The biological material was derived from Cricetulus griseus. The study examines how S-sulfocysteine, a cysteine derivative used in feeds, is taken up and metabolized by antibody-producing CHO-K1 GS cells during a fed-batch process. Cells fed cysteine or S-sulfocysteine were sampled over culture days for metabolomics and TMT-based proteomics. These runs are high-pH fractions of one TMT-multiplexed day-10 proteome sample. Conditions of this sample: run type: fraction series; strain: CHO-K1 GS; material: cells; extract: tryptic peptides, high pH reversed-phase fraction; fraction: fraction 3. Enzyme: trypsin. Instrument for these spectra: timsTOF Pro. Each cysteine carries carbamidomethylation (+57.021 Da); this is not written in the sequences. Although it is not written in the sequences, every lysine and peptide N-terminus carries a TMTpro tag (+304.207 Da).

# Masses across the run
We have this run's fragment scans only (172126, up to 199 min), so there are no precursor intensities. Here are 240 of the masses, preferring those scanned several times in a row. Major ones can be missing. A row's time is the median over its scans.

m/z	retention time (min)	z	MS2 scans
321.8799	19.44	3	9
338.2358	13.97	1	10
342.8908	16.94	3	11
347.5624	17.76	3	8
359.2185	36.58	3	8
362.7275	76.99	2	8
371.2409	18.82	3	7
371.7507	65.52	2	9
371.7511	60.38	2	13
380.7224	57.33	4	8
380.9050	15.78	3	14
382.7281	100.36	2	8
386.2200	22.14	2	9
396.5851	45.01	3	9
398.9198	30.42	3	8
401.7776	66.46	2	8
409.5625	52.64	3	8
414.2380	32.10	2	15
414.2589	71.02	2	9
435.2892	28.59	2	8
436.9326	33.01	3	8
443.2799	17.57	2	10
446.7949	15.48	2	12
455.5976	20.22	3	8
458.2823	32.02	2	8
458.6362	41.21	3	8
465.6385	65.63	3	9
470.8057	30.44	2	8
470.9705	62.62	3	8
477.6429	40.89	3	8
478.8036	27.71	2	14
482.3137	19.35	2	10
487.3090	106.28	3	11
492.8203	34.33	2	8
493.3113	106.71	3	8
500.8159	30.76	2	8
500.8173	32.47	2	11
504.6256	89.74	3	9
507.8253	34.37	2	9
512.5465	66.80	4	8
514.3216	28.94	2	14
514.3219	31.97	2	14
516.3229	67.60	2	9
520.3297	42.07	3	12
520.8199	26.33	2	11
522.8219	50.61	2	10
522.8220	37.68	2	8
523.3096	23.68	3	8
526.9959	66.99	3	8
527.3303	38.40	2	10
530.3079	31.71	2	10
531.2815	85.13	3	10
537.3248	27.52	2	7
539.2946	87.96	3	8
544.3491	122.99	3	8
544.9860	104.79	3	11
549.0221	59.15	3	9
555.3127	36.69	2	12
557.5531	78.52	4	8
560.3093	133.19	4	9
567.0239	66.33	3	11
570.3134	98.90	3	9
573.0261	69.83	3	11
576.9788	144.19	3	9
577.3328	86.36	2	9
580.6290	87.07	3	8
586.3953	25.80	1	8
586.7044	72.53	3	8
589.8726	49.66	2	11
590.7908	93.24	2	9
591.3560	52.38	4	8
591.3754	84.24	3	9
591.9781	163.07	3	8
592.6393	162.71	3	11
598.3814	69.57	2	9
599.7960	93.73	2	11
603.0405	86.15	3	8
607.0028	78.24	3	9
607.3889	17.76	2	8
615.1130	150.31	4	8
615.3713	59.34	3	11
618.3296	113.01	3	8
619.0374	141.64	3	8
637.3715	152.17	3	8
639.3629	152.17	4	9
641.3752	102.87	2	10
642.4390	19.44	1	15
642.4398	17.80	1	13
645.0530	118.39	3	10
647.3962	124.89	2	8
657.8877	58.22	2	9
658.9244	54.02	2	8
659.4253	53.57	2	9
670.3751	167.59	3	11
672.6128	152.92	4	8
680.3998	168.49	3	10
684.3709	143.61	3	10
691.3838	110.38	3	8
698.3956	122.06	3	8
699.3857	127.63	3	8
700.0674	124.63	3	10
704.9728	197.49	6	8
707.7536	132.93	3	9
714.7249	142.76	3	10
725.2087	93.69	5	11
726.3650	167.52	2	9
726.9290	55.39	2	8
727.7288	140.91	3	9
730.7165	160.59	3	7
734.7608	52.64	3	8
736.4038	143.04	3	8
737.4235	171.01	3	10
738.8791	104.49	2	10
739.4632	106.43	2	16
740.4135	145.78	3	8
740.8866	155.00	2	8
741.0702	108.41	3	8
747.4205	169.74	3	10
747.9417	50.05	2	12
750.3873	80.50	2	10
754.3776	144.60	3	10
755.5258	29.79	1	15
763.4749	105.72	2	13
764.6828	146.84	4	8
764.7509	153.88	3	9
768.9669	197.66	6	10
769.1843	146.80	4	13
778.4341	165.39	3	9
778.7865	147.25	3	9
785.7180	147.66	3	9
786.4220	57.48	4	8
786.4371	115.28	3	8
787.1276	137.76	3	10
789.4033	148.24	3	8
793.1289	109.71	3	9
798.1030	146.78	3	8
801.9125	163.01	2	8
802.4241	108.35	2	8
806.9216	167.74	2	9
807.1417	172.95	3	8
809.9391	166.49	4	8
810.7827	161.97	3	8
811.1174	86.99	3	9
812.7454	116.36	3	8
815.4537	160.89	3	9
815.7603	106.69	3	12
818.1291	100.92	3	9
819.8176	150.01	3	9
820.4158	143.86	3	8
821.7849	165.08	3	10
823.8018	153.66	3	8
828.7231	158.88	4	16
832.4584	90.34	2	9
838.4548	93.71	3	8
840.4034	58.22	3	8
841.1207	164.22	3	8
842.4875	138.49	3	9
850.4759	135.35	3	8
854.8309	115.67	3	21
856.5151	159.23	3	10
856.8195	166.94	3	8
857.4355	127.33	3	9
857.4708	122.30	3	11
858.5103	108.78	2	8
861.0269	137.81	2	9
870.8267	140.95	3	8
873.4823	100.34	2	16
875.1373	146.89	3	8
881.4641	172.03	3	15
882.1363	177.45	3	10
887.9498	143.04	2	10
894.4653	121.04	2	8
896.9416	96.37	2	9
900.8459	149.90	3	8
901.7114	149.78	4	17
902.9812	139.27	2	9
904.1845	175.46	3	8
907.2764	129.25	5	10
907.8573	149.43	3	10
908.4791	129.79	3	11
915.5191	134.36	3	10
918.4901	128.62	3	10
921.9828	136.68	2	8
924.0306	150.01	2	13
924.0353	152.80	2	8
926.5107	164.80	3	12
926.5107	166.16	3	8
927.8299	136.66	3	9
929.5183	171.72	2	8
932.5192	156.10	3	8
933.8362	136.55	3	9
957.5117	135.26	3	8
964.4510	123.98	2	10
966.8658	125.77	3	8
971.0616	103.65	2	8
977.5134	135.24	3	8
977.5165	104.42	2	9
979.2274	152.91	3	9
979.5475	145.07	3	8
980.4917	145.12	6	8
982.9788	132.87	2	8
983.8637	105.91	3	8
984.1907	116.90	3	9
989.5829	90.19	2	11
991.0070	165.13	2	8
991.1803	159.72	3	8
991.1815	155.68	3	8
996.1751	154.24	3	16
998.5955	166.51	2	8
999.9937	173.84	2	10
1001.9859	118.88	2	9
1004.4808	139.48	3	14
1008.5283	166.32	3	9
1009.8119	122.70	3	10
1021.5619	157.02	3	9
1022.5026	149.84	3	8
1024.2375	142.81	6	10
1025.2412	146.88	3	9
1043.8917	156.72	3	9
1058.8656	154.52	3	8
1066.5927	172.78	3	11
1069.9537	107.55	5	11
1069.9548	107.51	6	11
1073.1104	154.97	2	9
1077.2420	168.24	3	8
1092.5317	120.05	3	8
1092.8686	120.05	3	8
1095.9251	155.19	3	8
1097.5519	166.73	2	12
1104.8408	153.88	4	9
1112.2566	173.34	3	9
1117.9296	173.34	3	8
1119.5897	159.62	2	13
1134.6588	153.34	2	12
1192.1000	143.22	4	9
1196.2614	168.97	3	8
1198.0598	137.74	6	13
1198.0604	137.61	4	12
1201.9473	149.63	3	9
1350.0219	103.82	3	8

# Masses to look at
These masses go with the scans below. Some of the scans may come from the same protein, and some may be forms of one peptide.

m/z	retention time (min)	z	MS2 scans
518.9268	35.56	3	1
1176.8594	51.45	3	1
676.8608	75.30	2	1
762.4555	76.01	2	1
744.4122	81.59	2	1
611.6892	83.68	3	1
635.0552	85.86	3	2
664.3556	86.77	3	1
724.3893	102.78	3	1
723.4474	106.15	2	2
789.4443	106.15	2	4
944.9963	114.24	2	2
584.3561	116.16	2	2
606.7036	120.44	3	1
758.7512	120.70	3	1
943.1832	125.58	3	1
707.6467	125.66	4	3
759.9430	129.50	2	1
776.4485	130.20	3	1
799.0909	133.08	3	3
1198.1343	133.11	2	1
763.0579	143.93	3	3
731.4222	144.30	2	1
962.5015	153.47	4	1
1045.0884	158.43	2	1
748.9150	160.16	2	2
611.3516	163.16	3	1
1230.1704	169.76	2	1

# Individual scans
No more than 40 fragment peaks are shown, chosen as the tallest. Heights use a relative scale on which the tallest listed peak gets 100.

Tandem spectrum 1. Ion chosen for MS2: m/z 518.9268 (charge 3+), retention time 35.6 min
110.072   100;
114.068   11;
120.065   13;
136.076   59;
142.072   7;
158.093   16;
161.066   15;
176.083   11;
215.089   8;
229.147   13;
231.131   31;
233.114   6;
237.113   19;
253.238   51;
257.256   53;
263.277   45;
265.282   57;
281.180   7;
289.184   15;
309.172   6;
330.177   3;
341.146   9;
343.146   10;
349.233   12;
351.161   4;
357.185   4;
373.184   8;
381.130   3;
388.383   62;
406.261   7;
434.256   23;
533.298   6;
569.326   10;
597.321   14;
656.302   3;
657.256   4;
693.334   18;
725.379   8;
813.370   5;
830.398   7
Ions assigned: 533.30 -> y5 | 693.33 -> y6 +C | 830.40 -> y7 +H | 434.26 -> b1 +E | 597.32 -> b2 +Y | 725.38 -> b3 +Q | 158.09 -> y1-NH3 | 330.18 -> y3-NH3 | 813.37 -> y7-NH3 | 406.26 -> a1 | 569.33 -> a2 | 110.07 -> Imm-H | 136.08 -> Imm-Y
Ranking: {"EYQHCVSTAR": "confident"}

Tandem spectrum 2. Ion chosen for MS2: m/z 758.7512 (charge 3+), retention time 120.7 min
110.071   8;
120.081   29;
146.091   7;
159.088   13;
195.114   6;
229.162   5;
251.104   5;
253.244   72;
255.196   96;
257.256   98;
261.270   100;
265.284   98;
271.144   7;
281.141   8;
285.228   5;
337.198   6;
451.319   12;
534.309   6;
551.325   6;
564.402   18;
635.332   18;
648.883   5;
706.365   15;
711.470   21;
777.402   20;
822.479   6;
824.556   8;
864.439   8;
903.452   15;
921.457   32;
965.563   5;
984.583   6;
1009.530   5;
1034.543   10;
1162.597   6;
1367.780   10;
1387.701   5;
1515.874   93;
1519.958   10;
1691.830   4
Ions assigned: 451.32 -> y1 +K | 564.40 -> y2 +L | 711.47 -> y3 +F | 824.56 -> y4 +L | 984.58 -> y5 +C | 635.33 -> b3 +NSE | 706.37 -> b4 +A | 777.40 -> b5 +A | 864.44 -> b6 +S | 921.46 -> b7 +G | 1034.54 -> b8 +I | 1162.60 -> b9 +Q | 903.45 -> b7-H2O | 120.08 -> Imm-F
Ranking: {"NSEAASGIQQCLFLK": "confident"}

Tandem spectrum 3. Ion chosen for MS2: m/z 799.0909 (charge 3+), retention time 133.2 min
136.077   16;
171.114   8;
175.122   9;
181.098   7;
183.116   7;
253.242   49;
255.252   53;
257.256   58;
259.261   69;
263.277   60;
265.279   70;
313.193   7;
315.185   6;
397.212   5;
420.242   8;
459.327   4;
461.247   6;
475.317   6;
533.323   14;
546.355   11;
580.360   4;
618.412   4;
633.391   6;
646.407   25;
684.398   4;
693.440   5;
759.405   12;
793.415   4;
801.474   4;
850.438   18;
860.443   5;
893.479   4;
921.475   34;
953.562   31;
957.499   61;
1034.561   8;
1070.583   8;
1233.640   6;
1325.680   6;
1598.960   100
Ions assigned: 175.12 -> y1 +R | 759.41 -> y6 | 860.44 -> y7 +T | 957.50 -> y8 +P | 1070.58 -> y9 +I | 1233.64 -> y10 +Y | 475.32 -> b2 +VA | 546.36 -> b3 +A | 633.39 -> b4 +S | 793.42 -> b5 +C | 850.44 -> b6 +G | 921.48 -> b7 +A | 1034.56 -> b8 +I | 1325.68 -> b10 +QY | 893.48 -> a7 | 136.08 -> Imm-Y
Ranking: {"VAASCGAIQYIPTELDQVR": "confident"}

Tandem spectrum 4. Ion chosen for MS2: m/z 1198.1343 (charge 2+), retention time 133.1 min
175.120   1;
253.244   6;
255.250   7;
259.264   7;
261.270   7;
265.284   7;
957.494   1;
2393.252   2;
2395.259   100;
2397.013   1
Ions assigned: 175.12 -> y1 +R | 957.49 -> y8 | 2395.26 -> precursor
Ranking: {"VAASCGAIQYIPTELDQVR": "tentative"}

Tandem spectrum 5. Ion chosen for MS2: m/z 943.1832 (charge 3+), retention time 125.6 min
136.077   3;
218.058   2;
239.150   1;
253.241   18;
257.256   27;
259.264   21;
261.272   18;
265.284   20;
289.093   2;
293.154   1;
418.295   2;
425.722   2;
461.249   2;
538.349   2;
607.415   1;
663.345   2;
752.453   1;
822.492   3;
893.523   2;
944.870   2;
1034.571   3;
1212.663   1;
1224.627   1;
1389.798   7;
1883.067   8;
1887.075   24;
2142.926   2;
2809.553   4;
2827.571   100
Ions assigned: 607.42 -> y2 +RK | 1389.80 -> y9 | 1212.66 -> y19²⁺ | 1034.57 -> b8 | 2827.57 -> precursor | 136.08 -> Imm-Y
Ranking: {"VAASCGAIQYIPTELDQVRK": "tentative"}

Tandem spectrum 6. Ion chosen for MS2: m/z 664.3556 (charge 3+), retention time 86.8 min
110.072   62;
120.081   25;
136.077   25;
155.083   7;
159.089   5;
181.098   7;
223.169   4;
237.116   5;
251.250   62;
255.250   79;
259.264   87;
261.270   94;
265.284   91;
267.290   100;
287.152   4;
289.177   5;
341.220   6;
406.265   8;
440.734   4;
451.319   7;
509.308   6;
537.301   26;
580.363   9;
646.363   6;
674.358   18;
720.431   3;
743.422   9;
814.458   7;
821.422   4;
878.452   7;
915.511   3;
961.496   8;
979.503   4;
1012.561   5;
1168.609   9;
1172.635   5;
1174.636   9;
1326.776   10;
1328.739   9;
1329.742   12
Ions assigned: 451.32 -> y1 +K | 580.36 -> y2 +E | 743.42 -> y3 +Y | 814.46 -> y4 +A | 915.51 -> y5 +T | 1012.56 -> y6 +P | 406.27 -> b1 +T | 537.30 -> b2 +M | 674.36 -> b3 +H | 821.42 -> b4 +F | 878.45 -> b5 +G | 979.50 -> b6 +T | 961.50 -> b6-H2O | 509.31 -> a2 | 646.36 -> a3 | 110.07 -> Imm-H | 120.08 -> Imm-F | 136.08 -> Imm-Y
Ranking: {"TMHFGTPTAYEK": "confident"}

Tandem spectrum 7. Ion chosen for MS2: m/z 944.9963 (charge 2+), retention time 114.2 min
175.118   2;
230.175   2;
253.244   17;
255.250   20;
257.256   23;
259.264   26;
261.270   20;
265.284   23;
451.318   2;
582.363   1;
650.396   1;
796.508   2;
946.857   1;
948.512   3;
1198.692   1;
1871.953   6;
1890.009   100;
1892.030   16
Ions assigned: 451.32 -> y1 +K | 582.36 -> y2 +M | 796.51 -> y4 +TL
Ranking: {"QMDNNWTLMK": "fairly confident"}

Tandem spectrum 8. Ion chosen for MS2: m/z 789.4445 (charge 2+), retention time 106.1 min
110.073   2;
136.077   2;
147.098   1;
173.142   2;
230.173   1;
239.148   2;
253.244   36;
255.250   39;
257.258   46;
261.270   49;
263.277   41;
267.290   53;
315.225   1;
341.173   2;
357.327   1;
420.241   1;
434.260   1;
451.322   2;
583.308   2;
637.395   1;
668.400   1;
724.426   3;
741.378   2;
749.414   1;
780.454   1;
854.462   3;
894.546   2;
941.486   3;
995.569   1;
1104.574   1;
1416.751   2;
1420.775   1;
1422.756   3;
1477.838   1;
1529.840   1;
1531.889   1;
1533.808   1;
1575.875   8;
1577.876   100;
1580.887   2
Ions assigned: 451.32 -> y1 +K | 637.40 -> y2 +W | 724.43 -> y3 +S | 894.55 -> y5 +GI | 995.57 -> y6 +T | 420.24 -> b1 +D | 583.31 -> b2 +Y | 741.38 -> b4 +TG | 854.46 -> b5 +I | 941.49 -> b6 +S | 780.45 -> precursor-H2O²⁺ | 1577.88 -> precursor | 136.08 -> Imm-Y
Ranking: {"DYTGISWK": "fairly confident"}

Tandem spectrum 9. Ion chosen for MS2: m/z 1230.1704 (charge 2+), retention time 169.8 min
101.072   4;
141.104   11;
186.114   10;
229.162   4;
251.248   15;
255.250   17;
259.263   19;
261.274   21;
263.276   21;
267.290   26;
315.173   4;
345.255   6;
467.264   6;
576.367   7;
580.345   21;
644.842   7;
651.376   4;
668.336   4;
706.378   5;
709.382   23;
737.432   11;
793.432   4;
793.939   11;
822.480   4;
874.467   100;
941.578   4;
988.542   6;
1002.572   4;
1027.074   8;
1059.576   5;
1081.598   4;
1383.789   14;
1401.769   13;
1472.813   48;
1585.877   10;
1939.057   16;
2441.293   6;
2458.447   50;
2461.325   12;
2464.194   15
Ions assigned: 706.38 -> y6 | 874.47 -> y8 +PA | 1059.58 -> b9 | 1401.77 -> b12 +QTI | 1472.81 -> b13 +A | 1585.88 -> b14 +L | 1939.06 -> b18 | 467.26 -> PAQGL internal | 580.35 -> PAQGLI internal | 101.07 -> Imm-Q
Ranking: {"GPGLGSTQGQTIALPAQGLIEF": "fairly confident"}

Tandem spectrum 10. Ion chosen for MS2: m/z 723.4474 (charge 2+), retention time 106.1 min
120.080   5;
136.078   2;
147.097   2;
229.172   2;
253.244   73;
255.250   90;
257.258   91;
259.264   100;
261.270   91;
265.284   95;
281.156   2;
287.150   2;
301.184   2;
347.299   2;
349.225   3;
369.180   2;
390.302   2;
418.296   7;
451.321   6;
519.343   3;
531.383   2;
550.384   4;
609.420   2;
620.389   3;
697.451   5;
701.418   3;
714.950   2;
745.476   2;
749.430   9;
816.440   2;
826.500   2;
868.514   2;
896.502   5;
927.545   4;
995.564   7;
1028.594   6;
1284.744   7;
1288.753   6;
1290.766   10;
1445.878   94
Ions assigned: 451.32 -> y1 +K | 550.38 -> y2 +V | 697.45 -> y3 +F | 826.50 -> y4 +E | 927.55 -> y5 +T | 1028.59 -> y6 +T | 418.30 -> b1 +L | 519.34 -> b2 +T | 620.39 -> b3 +T | 749.43 -> b4 +E | 896.50 -> b5 +F | 995.56 -> b6 +V | 390.30 -> a1 | 1445.88 -> precursor | 120.08 -> Imm-F
Ranking: {"LTTEFVK": "fairly confident"}

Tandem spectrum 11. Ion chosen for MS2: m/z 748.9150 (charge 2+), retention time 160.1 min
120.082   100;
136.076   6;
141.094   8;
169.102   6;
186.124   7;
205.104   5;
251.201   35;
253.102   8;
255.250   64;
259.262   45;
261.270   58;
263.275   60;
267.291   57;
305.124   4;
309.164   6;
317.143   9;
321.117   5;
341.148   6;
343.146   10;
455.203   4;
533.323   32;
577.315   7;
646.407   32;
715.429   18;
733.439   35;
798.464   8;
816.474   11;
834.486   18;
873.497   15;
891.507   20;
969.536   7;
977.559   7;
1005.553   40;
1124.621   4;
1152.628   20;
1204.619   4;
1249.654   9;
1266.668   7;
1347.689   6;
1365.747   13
Ions assigned: 533.32 -> b2 +LD | 646.41 -> b3 +L | 733.44 -> b4 +S | 834.49 -> b5 +T | 891.51 -> b6 +G | 1005.55 -> b7 +N | 1152.63 -> b8 +F | 1266.67 -> b9 +N | 715.43 -> b4-H2O | 816.47 -> b5-H2O | 873.50 -> b6-H2O | 977.56 -> a7 | 1124.62 -> a8 | 120.08 -> Imm-F
Ranking: {"LDLSTGNFNVL": "confident"}

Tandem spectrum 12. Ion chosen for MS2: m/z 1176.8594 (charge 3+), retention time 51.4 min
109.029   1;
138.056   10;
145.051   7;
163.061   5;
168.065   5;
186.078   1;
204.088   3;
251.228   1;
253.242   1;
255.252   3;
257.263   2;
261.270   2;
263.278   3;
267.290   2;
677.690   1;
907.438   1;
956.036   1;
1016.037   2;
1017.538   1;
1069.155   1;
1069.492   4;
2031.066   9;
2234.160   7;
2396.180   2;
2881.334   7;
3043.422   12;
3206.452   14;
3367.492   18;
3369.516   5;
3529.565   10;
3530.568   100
Ions assigned: nothing assigned
Ranking: not identified

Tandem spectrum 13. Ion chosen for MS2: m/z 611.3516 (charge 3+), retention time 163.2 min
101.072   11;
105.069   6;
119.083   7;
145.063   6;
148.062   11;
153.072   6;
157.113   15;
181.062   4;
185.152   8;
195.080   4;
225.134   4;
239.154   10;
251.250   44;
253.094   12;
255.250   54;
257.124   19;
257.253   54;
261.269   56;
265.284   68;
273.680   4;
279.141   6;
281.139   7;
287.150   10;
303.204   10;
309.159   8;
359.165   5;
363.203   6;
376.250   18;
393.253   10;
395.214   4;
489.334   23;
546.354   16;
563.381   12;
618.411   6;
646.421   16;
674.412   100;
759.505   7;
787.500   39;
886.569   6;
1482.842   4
Ions assigned: 148.06 -> y1 +E | 376.25 -> b1 +A | 489.33 -> b2 +L | 546.35 -> b3 +G | 674.41 -> b4 +Q | 787.50 -> b5 +L | 886.57 -> b6 +V | 1482.84 -> b12-H2O | 646.42 -> a4 | 759.51 -> a5 | 101.07 -> Imm-Q
Ranking: {"ALGQLVGSQLTQALE": "confident"}

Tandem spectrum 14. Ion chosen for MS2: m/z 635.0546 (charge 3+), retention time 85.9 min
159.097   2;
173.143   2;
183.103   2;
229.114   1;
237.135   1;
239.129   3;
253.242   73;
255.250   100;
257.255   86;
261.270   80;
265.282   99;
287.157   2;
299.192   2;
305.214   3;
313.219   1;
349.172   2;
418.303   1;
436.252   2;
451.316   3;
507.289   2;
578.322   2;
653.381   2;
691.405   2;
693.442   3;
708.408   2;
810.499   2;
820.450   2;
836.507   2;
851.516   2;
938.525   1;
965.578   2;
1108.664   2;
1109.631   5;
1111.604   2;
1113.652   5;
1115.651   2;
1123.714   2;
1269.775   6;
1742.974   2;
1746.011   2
Ions assigned: 451.32 -> y1 +K | 653.38 -> y3 +SD | 938.53 -> y5 +WV | 305.21 -> intact tag
Ranking: {"EKVWVSDK": "fairly confident"}

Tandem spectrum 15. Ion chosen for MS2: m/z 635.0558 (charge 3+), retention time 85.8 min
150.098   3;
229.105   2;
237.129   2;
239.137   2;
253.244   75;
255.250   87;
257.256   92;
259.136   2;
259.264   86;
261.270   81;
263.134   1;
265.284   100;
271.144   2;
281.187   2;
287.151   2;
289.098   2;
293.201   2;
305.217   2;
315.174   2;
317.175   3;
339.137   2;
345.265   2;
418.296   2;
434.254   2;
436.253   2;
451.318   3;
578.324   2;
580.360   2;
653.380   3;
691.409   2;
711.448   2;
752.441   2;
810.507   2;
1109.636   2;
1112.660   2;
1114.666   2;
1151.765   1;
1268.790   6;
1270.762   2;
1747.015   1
Ions assigned: 451.32 -> y1 +K | 653.38 -> y3 +SD | 752.44 -> y4 +V | 434.25 -> b1 +E | 305.22 -> intact tag
Ranking: {"EKVWVSDK": "fairly confident"}

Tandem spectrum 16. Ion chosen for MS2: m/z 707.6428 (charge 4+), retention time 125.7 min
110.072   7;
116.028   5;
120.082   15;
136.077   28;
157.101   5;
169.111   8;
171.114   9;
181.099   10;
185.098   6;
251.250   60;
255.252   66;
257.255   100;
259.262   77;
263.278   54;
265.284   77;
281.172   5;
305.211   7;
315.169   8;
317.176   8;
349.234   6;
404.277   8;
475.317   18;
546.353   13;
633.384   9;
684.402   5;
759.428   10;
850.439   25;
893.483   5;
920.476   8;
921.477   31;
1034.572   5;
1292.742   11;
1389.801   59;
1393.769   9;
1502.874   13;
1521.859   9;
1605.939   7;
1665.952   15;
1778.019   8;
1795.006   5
Compared with scan 3, the neutral mass is about 432.29 Da heavier. Shared peaks include scan 3's b2, b3, b4, b6, b7 and b8. Shifted by that mass: scan 3's y7 to 1292.74 (y8 here), y8 to 1389.80 (y9 here), y9 to 1502.87 (y10 here), y10 to 1665.95 (y11 here).
Ions assigned: 1292.74 -> y8 | 1389.80 -> y9 +P | 1502.87 -> y10 +I | 1665.95 -> y11 +Y | 404.28 -> b1 +V | 475.32 -> b2 +A | 546.35 -> b3 +A | 633.38 -> b4 +S | 850.44 -> b6 +CG | 921.48 -> b7 +A | 1034.57 -> b8 +I | 893.48 -> a7 | 136.08 -> Imm-Y | 305.21 -> intact tag
Ranking: {"VAASCGAIQYIPTELDQVRK": "confident"}

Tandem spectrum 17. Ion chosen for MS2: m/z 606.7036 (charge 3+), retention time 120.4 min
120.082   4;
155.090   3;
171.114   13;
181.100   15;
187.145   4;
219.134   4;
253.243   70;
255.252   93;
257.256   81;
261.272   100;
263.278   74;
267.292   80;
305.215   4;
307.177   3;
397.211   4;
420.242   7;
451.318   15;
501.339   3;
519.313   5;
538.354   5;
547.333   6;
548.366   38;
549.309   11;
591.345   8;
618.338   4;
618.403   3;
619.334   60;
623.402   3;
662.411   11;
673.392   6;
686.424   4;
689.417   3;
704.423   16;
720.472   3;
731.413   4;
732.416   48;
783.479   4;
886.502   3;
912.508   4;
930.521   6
Ions assigned: 451.32 -> y1 +K | 548.37 -> y2 +P | 662.41 -> y3 +N | 420.24 -> b1 +D | 619.33 -> b3 +QA | 732.42 -> b4 +L | 930.52 -> b6 +PT | 912.51 -> b6-H2O | 591.35 -> a3 | 704.42 -> a4 | 305.22 -> intact tag
Ranking: {"DQALPTLLNPK": "confident"}

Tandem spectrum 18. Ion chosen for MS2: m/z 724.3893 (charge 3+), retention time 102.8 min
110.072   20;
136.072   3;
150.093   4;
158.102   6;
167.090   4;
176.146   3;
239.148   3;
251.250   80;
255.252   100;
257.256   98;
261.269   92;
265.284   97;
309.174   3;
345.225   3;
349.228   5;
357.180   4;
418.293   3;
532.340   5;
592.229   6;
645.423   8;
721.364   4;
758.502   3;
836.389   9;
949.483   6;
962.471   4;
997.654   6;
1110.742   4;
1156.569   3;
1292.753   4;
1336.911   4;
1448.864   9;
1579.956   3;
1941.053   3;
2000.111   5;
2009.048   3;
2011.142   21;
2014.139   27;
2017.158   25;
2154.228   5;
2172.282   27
Ions assigned: 345.23 -> y3 +AVR | 962.47 -> y8 | 1156.57 -> y10 +GH | 418.29 -> b1 +L | 532.34 -> b2 +N | 645.42 -> b3 +I | 758.50 -> b4 +L | 949.48 -> b14²⁺ | 110.07 -> Imm-H
Ranking: {"LNILQEGHSQCLEAVR": "fairly confident"}
Further peaks fit a co-eluting peptide: EEASDLLLNKK, charge 3, m/z 724.77; its peaks: 721.36 -> b4 | 836.39 -> b5 | 1110.74 -> y4 | 1336.91 -> y6

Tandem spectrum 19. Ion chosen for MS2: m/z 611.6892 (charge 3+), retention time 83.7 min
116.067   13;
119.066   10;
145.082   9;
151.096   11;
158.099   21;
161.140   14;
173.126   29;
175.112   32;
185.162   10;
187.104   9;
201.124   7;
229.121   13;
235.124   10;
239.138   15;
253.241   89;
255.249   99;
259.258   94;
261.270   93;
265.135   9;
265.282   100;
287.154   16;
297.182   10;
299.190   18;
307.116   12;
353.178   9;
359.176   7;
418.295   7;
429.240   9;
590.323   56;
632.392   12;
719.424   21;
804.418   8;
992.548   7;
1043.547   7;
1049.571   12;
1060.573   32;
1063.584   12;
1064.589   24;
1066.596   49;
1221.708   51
Ions assigned: nothing assigned
Ranking: {"EHSAFQAPPLK": "tentative", "GPGPKGGQAGSRR": "doubtful"}
Further peaks fit a co-eluting peptide: LVDSLSQR, charge 2, m/z 611.36; its peaks: 590.32 -> y5 | 632.39 -> b3 | 719.42 -> b4 | 804.42 -> y7

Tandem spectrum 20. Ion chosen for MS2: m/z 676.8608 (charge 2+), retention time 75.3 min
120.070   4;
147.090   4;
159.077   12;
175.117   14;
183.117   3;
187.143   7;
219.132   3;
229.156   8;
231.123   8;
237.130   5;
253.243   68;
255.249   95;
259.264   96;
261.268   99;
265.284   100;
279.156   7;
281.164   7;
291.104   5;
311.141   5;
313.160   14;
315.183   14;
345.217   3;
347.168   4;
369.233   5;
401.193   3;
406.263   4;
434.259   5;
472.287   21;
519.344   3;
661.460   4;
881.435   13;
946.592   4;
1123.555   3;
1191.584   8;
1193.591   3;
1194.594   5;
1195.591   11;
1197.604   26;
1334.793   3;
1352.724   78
Ions assigned: 175.12 -> y1 +R | 472.29 -> y4 +LSP | 406.26 -> b1 +T | 519.34 -> b2 +L | 881.44 -> b5 +CSD
Ranking: {"TLCSDLSPR": "fairly confident"}

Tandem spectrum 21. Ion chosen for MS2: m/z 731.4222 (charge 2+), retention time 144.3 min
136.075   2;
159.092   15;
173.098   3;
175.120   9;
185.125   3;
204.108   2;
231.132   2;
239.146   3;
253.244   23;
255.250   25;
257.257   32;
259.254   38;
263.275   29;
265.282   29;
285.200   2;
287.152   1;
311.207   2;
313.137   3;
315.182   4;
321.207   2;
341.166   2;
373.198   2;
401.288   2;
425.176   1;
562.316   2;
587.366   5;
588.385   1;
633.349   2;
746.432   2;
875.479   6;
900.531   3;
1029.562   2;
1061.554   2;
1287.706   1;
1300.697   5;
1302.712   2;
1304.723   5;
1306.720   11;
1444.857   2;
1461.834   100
Ions assigned: 175.12 -> y1 +R | 401.29 -> y3 +LL | 587.37 -> y4 +W | 900.53 -> y7 +ALE | 1029.56 -> y8 +E | 562.32 -> b2 +QE | 633.35 -> b3 +A | 746.43 -> b4 +L | 875.48 -> b5 +E | 1061.55 -> b6 +W | 1287.71 -> b8 +LL | 1461.83 -> precursor | 159.09 -> Imm-W
Ranking: {"QEALEWLLR": "fairly confident"}

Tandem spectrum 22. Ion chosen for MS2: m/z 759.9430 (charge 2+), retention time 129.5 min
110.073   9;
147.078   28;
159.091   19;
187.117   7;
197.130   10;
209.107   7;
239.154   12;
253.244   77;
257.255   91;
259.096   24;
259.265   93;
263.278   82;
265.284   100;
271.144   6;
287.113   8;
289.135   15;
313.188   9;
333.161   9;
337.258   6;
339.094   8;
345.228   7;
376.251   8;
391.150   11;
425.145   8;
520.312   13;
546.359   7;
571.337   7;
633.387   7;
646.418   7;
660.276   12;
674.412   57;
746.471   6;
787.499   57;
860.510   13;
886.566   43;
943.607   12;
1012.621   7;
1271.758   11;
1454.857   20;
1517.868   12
Against scan 13, this peptide measures about 313.16 Da lighter. Recurring here: that scan's b1, b3, b4, b5 and b6.
Ions assigned: 147.08 -> y1 +Q | 376.25 -> b1 +A | 546.36 -> b3 +LG | 674.41 -> b4 +Q | 787.50 -> b5 +L | 886.57 -> b6 +V | 943.61 -> b7 +G | 1271.76 -> b10 +SQL | 1012.62 -> b8-H2O | 646.42 -> a4
Ranking: {"ALGQLVGSQLTQ": "confident"}

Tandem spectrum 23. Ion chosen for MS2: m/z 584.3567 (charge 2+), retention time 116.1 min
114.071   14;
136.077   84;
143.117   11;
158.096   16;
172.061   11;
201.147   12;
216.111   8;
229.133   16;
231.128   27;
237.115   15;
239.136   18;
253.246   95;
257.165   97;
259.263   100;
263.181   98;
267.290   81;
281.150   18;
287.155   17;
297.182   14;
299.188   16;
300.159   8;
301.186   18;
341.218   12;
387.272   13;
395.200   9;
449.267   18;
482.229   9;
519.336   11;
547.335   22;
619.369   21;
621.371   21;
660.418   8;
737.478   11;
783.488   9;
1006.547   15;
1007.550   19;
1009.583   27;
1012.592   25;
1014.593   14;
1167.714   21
Ions assigned: nothing assigned
Ranking: not identified

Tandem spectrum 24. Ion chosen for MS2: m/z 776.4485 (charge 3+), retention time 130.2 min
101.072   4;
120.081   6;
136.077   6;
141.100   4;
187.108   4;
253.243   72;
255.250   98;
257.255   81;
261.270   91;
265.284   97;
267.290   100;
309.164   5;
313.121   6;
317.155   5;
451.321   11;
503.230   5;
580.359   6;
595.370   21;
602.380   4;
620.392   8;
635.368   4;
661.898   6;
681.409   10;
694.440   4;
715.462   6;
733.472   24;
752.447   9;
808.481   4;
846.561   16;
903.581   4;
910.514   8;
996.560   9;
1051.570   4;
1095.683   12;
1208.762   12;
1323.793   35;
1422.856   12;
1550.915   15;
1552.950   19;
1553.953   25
Ions assigned: 451.32 -> y1 +K | 580.36 -> y2 +E | 681.41 -> y3 +T | 752.45 -> y4 +A | 910.51 -> y6 +SA | 620.39 -> b3 +TLT | 733.47 -> b4 +L | 846.56 -> b5 +L | 903.58 -> b6 +G | 602.38 -> b3-H2O | 715.46 -> b4-H2O | 101.07 -> Imm-Q
Ranking: {"TLTLLGSQADISAATEK": "fairly confident"}

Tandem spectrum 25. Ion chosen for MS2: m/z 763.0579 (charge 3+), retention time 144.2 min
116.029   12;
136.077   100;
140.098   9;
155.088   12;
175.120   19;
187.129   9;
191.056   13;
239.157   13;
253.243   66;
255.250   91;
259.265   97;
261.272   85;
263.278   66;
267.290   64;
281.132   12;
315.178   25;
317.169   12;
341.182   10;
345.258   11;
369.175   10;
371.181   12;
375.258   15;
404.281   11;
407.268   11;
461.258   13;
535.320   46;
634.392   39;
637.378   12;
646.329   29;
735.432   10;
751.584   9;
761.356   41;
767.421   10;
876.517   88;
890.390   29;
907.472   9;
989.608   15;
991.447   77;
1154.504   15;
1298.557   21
Ions assigned: 175.12 -> y1 +R | 646.33 -> y6 | 761.36 -> y7 +D | 890.39 -> y8 +E | 991.45 -> y9 +T | 1154.50 -> y10 +Y | 1298.56 -> y12 +GS | 404.28 -> b1 +V | 535.32 -> b2 +M | 634.39 -> b3 +V | 876.52 -> b5 +EL | 989.61 -> b6 +L | 136.08 -> Imm-Y
Ranking: {"VMVELLGSYTEDNASQAR": "confident"}

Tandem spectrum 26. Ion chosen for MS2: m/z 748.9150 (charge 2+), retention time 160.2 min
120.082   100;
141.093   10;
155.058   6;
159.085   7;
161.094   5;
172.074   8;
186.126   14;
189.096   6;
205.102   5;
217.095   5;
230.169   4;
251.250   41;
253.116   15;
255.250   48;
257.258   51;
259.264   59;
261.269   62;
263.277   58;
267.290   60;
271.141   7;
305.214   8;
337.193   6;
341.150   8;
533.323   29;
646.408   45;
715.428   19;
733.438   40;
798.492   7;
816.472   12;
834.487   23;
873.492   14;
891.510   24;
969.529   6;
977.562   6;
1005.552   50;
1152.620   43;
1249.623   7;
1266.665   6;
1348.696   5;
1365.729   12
The same precursor as scan 11 and at about the same time. Shared peaks include scan 11's b2, b3, b4, b5, b6, b7, b8 and b9.
Ions assigned: 533.32 -> b2 +LD | 646.41 -> b3 +L | 733.44 -> b4 +S | 834.49 -> b5 +T | 891.51 -> b6 +G | 1005.55 -> b7 +N | 1152.62 -> b8 +F | 1266.67 -> b9 +N | 1365.73 -> b10 +V | 715.43 -> b4-H2O | 816.47 -> b5-H2O | 873.49 -> b6-H2O | 1348.70 -> b10-NH3 | 977.56 -> a7 | 120.08 -> Imm-F | 305.21 -> intact tag
Ranking: {"LDLSTGNFNVL": "confident"}

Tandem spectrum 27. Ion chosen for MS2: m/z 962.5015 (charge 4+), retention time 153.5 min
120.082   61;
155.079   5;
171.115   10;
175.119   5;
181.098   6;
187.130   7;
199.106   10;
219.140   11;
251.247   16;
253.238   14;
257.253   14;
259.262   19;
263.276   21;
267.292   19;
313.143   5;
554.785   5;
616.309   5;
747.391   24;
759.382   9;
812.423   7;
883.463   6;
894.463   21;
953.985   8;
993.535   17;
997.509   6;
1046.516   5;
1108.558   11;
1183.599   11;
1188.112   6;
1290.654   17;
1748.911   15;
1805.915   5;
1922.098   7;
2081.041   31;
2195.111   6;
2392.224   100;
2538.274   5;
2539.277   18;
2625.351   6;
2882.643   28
Ions assigned: 175.12 -> y1 +R | 616.31 -> y5 | 812.42 -> y7 +PV | 883.46 -> y8 +A | 1046.52 -> y9 +Y | 1183.60 -> y10 +H | 1748.91 -> y16 | 1805.92 -> y17 +G | 953.99 -> y18²⁺ +T | 997.51 -> y19²⁺ +S | 2081.04 -> y20 +S | 2392.22 -> y23 +PTI | 2539.28 -> y24 +F | 747.39 -> b4 | 894.46 -> b5 +F | 993.54 -> b6 +V | 1108.56 -> b7 +D | 1188.11 -> y23-NH3²⁺ | 1290.65 -> b9-H2O | 181.10 -> PT-H2O internal | 199.11 -> PT internal | 120.08 -> Imm-F
Ranking: {"QQADFVDLSFPTISSTGPNGAIIHYAPVPETNR": "confident"}

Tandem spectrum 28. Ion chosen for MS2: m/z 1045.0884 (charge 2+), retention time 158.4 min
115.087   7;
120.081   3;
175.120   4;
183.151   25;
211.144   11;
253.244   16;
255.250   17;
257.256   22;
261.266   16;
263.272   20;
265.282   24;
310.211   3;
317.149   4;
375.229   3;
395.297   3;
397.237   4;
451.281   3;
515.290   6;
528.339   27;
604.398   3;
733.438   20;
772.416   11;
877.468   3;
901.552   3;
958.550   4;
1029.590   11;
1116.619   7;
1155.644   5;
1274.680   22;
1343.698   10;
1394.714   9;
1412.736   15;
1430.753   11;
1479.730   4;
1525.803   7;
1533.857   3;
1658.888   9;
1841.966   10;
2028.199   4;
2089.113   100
Ions assigned: 528.34 -> y5 | 604.40 -> b3 +VTV | 733.44 -> b4 +E | 958.55 -> b6 +PQ | 1029.59 -> b7 +A | 1116.62 -> b8 +S | 1274.68 -> b10 +GT | 1658.89 -> b14 | 1343.70 -> b11-H2O | 1430.75 -> b12-H2O | 310.21 -> PLV internal
Ranking: {"VTVEPQASGTSSLPLVSL": "fairly confident"}

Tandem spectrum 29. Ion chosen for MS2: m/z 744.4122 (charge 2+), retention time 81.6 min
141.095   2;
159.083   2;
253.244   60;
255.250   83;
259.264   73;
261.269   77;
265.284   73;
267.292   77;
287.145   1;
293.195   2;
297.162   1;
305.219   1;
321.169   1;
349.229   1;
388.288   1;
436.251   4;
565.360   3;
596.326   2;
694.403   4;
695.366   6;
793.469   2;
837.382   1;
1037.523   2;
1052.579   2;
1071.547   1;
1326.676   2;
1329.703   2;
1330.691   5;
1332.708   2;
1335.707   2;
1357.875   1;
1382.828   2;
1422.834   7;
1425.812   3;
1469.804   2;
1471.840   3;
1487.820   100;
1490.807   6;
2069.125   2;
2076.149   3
Ions assigned: 565.36 -> y2 +NK | 694.40 -> y3 +E | 793.47 -> y4 +V | 1052.58 -> y7 +GMA | 436.25 -> b1 +M | 695.37 -> b4 +GMA | 1037.52 -> b7 +VEN | 596.33 -> a3 | 1487.82 -> precursor
Ranking: {"MGMAVENK": "leaning"}

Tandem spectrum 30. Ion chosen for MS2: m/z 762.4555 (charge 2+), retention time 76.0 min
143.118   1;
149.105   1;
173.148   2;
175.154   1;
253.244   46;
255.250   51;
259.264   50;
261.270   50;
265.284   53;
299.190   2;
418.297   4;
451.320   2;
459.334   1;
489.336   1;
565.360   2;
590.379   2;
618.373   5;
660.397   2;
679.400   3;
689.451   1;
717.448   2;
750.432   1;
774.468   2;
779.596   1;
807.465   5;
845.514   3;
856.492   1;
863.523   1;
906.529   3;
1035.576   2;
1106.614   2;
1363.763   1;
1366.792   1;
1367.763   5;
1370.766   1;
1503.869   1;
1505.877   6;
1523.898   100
Ions assigned: 451.32 -> y1 +K | 565.36 -> y2 +N | 679.40 -> y4 +GG | 750.43 -> y5 +A | 807.47 -> y6 +G | 906.53 -> y7 +V | 1035.58 -> y8 +E | 1106.61 -> y9 +A | 418.30 -> b1 +I | 489.34 -> b2 +A | 618.37 -> b3 +E | 717.45 -> b4 +V | 774.47 -> b5 +G | 845.51 -> b6 +A | 590.38 -> a3 | 689.45 -> a4 | 1523.90 -> precursor
Ranking: {"IAEVGAGGNK": "fairly confident"}

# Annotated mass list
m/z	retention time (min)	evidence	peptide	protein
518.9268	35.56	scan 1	EYQHCVSTAR	Chchd6
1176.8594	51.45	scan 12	unknown	-
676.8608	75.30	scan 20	TLCSDLSPR	Xpnpep1
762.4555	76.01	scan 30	IAEVGAGGNK	Purine rich element binding protein A (A0A8C2LFX2)
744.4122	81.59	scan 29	MGMAVENK (uncertain)	Eif3m, if the peptide is right
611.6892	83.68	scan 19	EHSAFQAPPLK (uncertain)	Tram1, if the peptide is right
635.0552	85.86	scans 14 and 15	EKVWVSDK	Xpnpep1
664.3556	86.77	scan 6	TMHFGTPTAYEK	Xpnpep1
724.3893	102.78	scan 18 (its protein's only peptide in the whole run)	LNILQEGHSQCLEAVR	Ankrd54 (rests on one peptide)
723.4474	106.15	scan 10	LTTEFVK	Mogs
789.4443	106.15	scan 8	DYTGISWK	Xpnpep1
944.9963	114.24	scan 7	QMDNNWTLMK	Xpnpep1
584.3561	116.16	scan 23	unknown	-
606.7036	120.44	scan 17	DQALPTLLNPK	Mogs
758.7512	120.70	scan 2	NSEAASGIQQCLFLK	E3 ubiquitin-protein ligase TRIM32 (A0A061IJ51)
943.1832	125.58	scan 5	VAASCGAIQYIPTELDQVRK (uncertain)	Eif3m, if the peptide is right
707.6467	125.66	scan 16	VAASCGAIQYIPTELDQVRK	Eif3m
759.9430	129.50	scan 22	ALGQLVGSQLTQ	Mogs
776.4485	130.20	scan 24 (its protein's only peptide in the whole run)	TLTLLGSQADISAATEK	E3 ubiquitin-protein ligase (G3ICB0) (rests on one peptide)
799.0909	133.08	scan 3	VAASCGAIQYIPTELDQVR	Eif3m
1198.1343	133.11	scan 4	VAASCGAIQYIPTELDQVR (uncertain)	Eif3m, if the peptide is right
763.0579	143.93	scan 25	VMVELLGSYTEDNASQAR	Eif3m
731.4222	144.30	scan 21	QEALEWLLR	Xpnpep1
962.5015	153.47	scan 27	QQADFVDLSFPTISSTGPNGAIIHYAPVPETNR	Xpnpep1
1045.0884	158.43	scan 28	VTVEPQASGTSSLPLVSL	Mogs
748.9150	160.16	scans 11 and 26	LDLSTGNFNVL	Tram1
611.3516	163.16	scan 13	ALGQLVGSQLTQALE	Mogs
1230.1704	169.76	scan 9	GPGLGSTQGQTIALPAQGLIEF	Purine rich element binding protein A (A0A8C2LFX2)

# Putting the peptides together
- Scans 3, 16 and 25: 3 peptides of Eukaryotic translation initiation factor 3 subunit M (Eif3m, G3GZB1). These scans cover residues 130-149 and 184-201 of its 374 residues. Scans 4, 5 and 29 may belong here too.
- Scans 6, 7, 8, 14, 15, 20, 21 and 27: 7 peptides of Xaa-Pro aminopeptidase 1 (Xpnpep1, A0A8C2MYB7). These scans cover residues 133-142, 220-227, 325-341, 420-452, 478-489 and 654-662 of its 671 residues.
- Scans 9 and 30: 2 peptides of Purine rich element binding protein A (A0A8C2LFX2). These scans cover residues 87-96 and 176-197 of its 321 residues.
- Scans 10, 13, 17, 22 and 28: 5 peptides of Mannosyl-oligosaccharide glucosidase (Mogs, A0A9J7K0I4). These scans cover residues 167-173, 187-204, 345-359 and 563-573 of its 834 residues.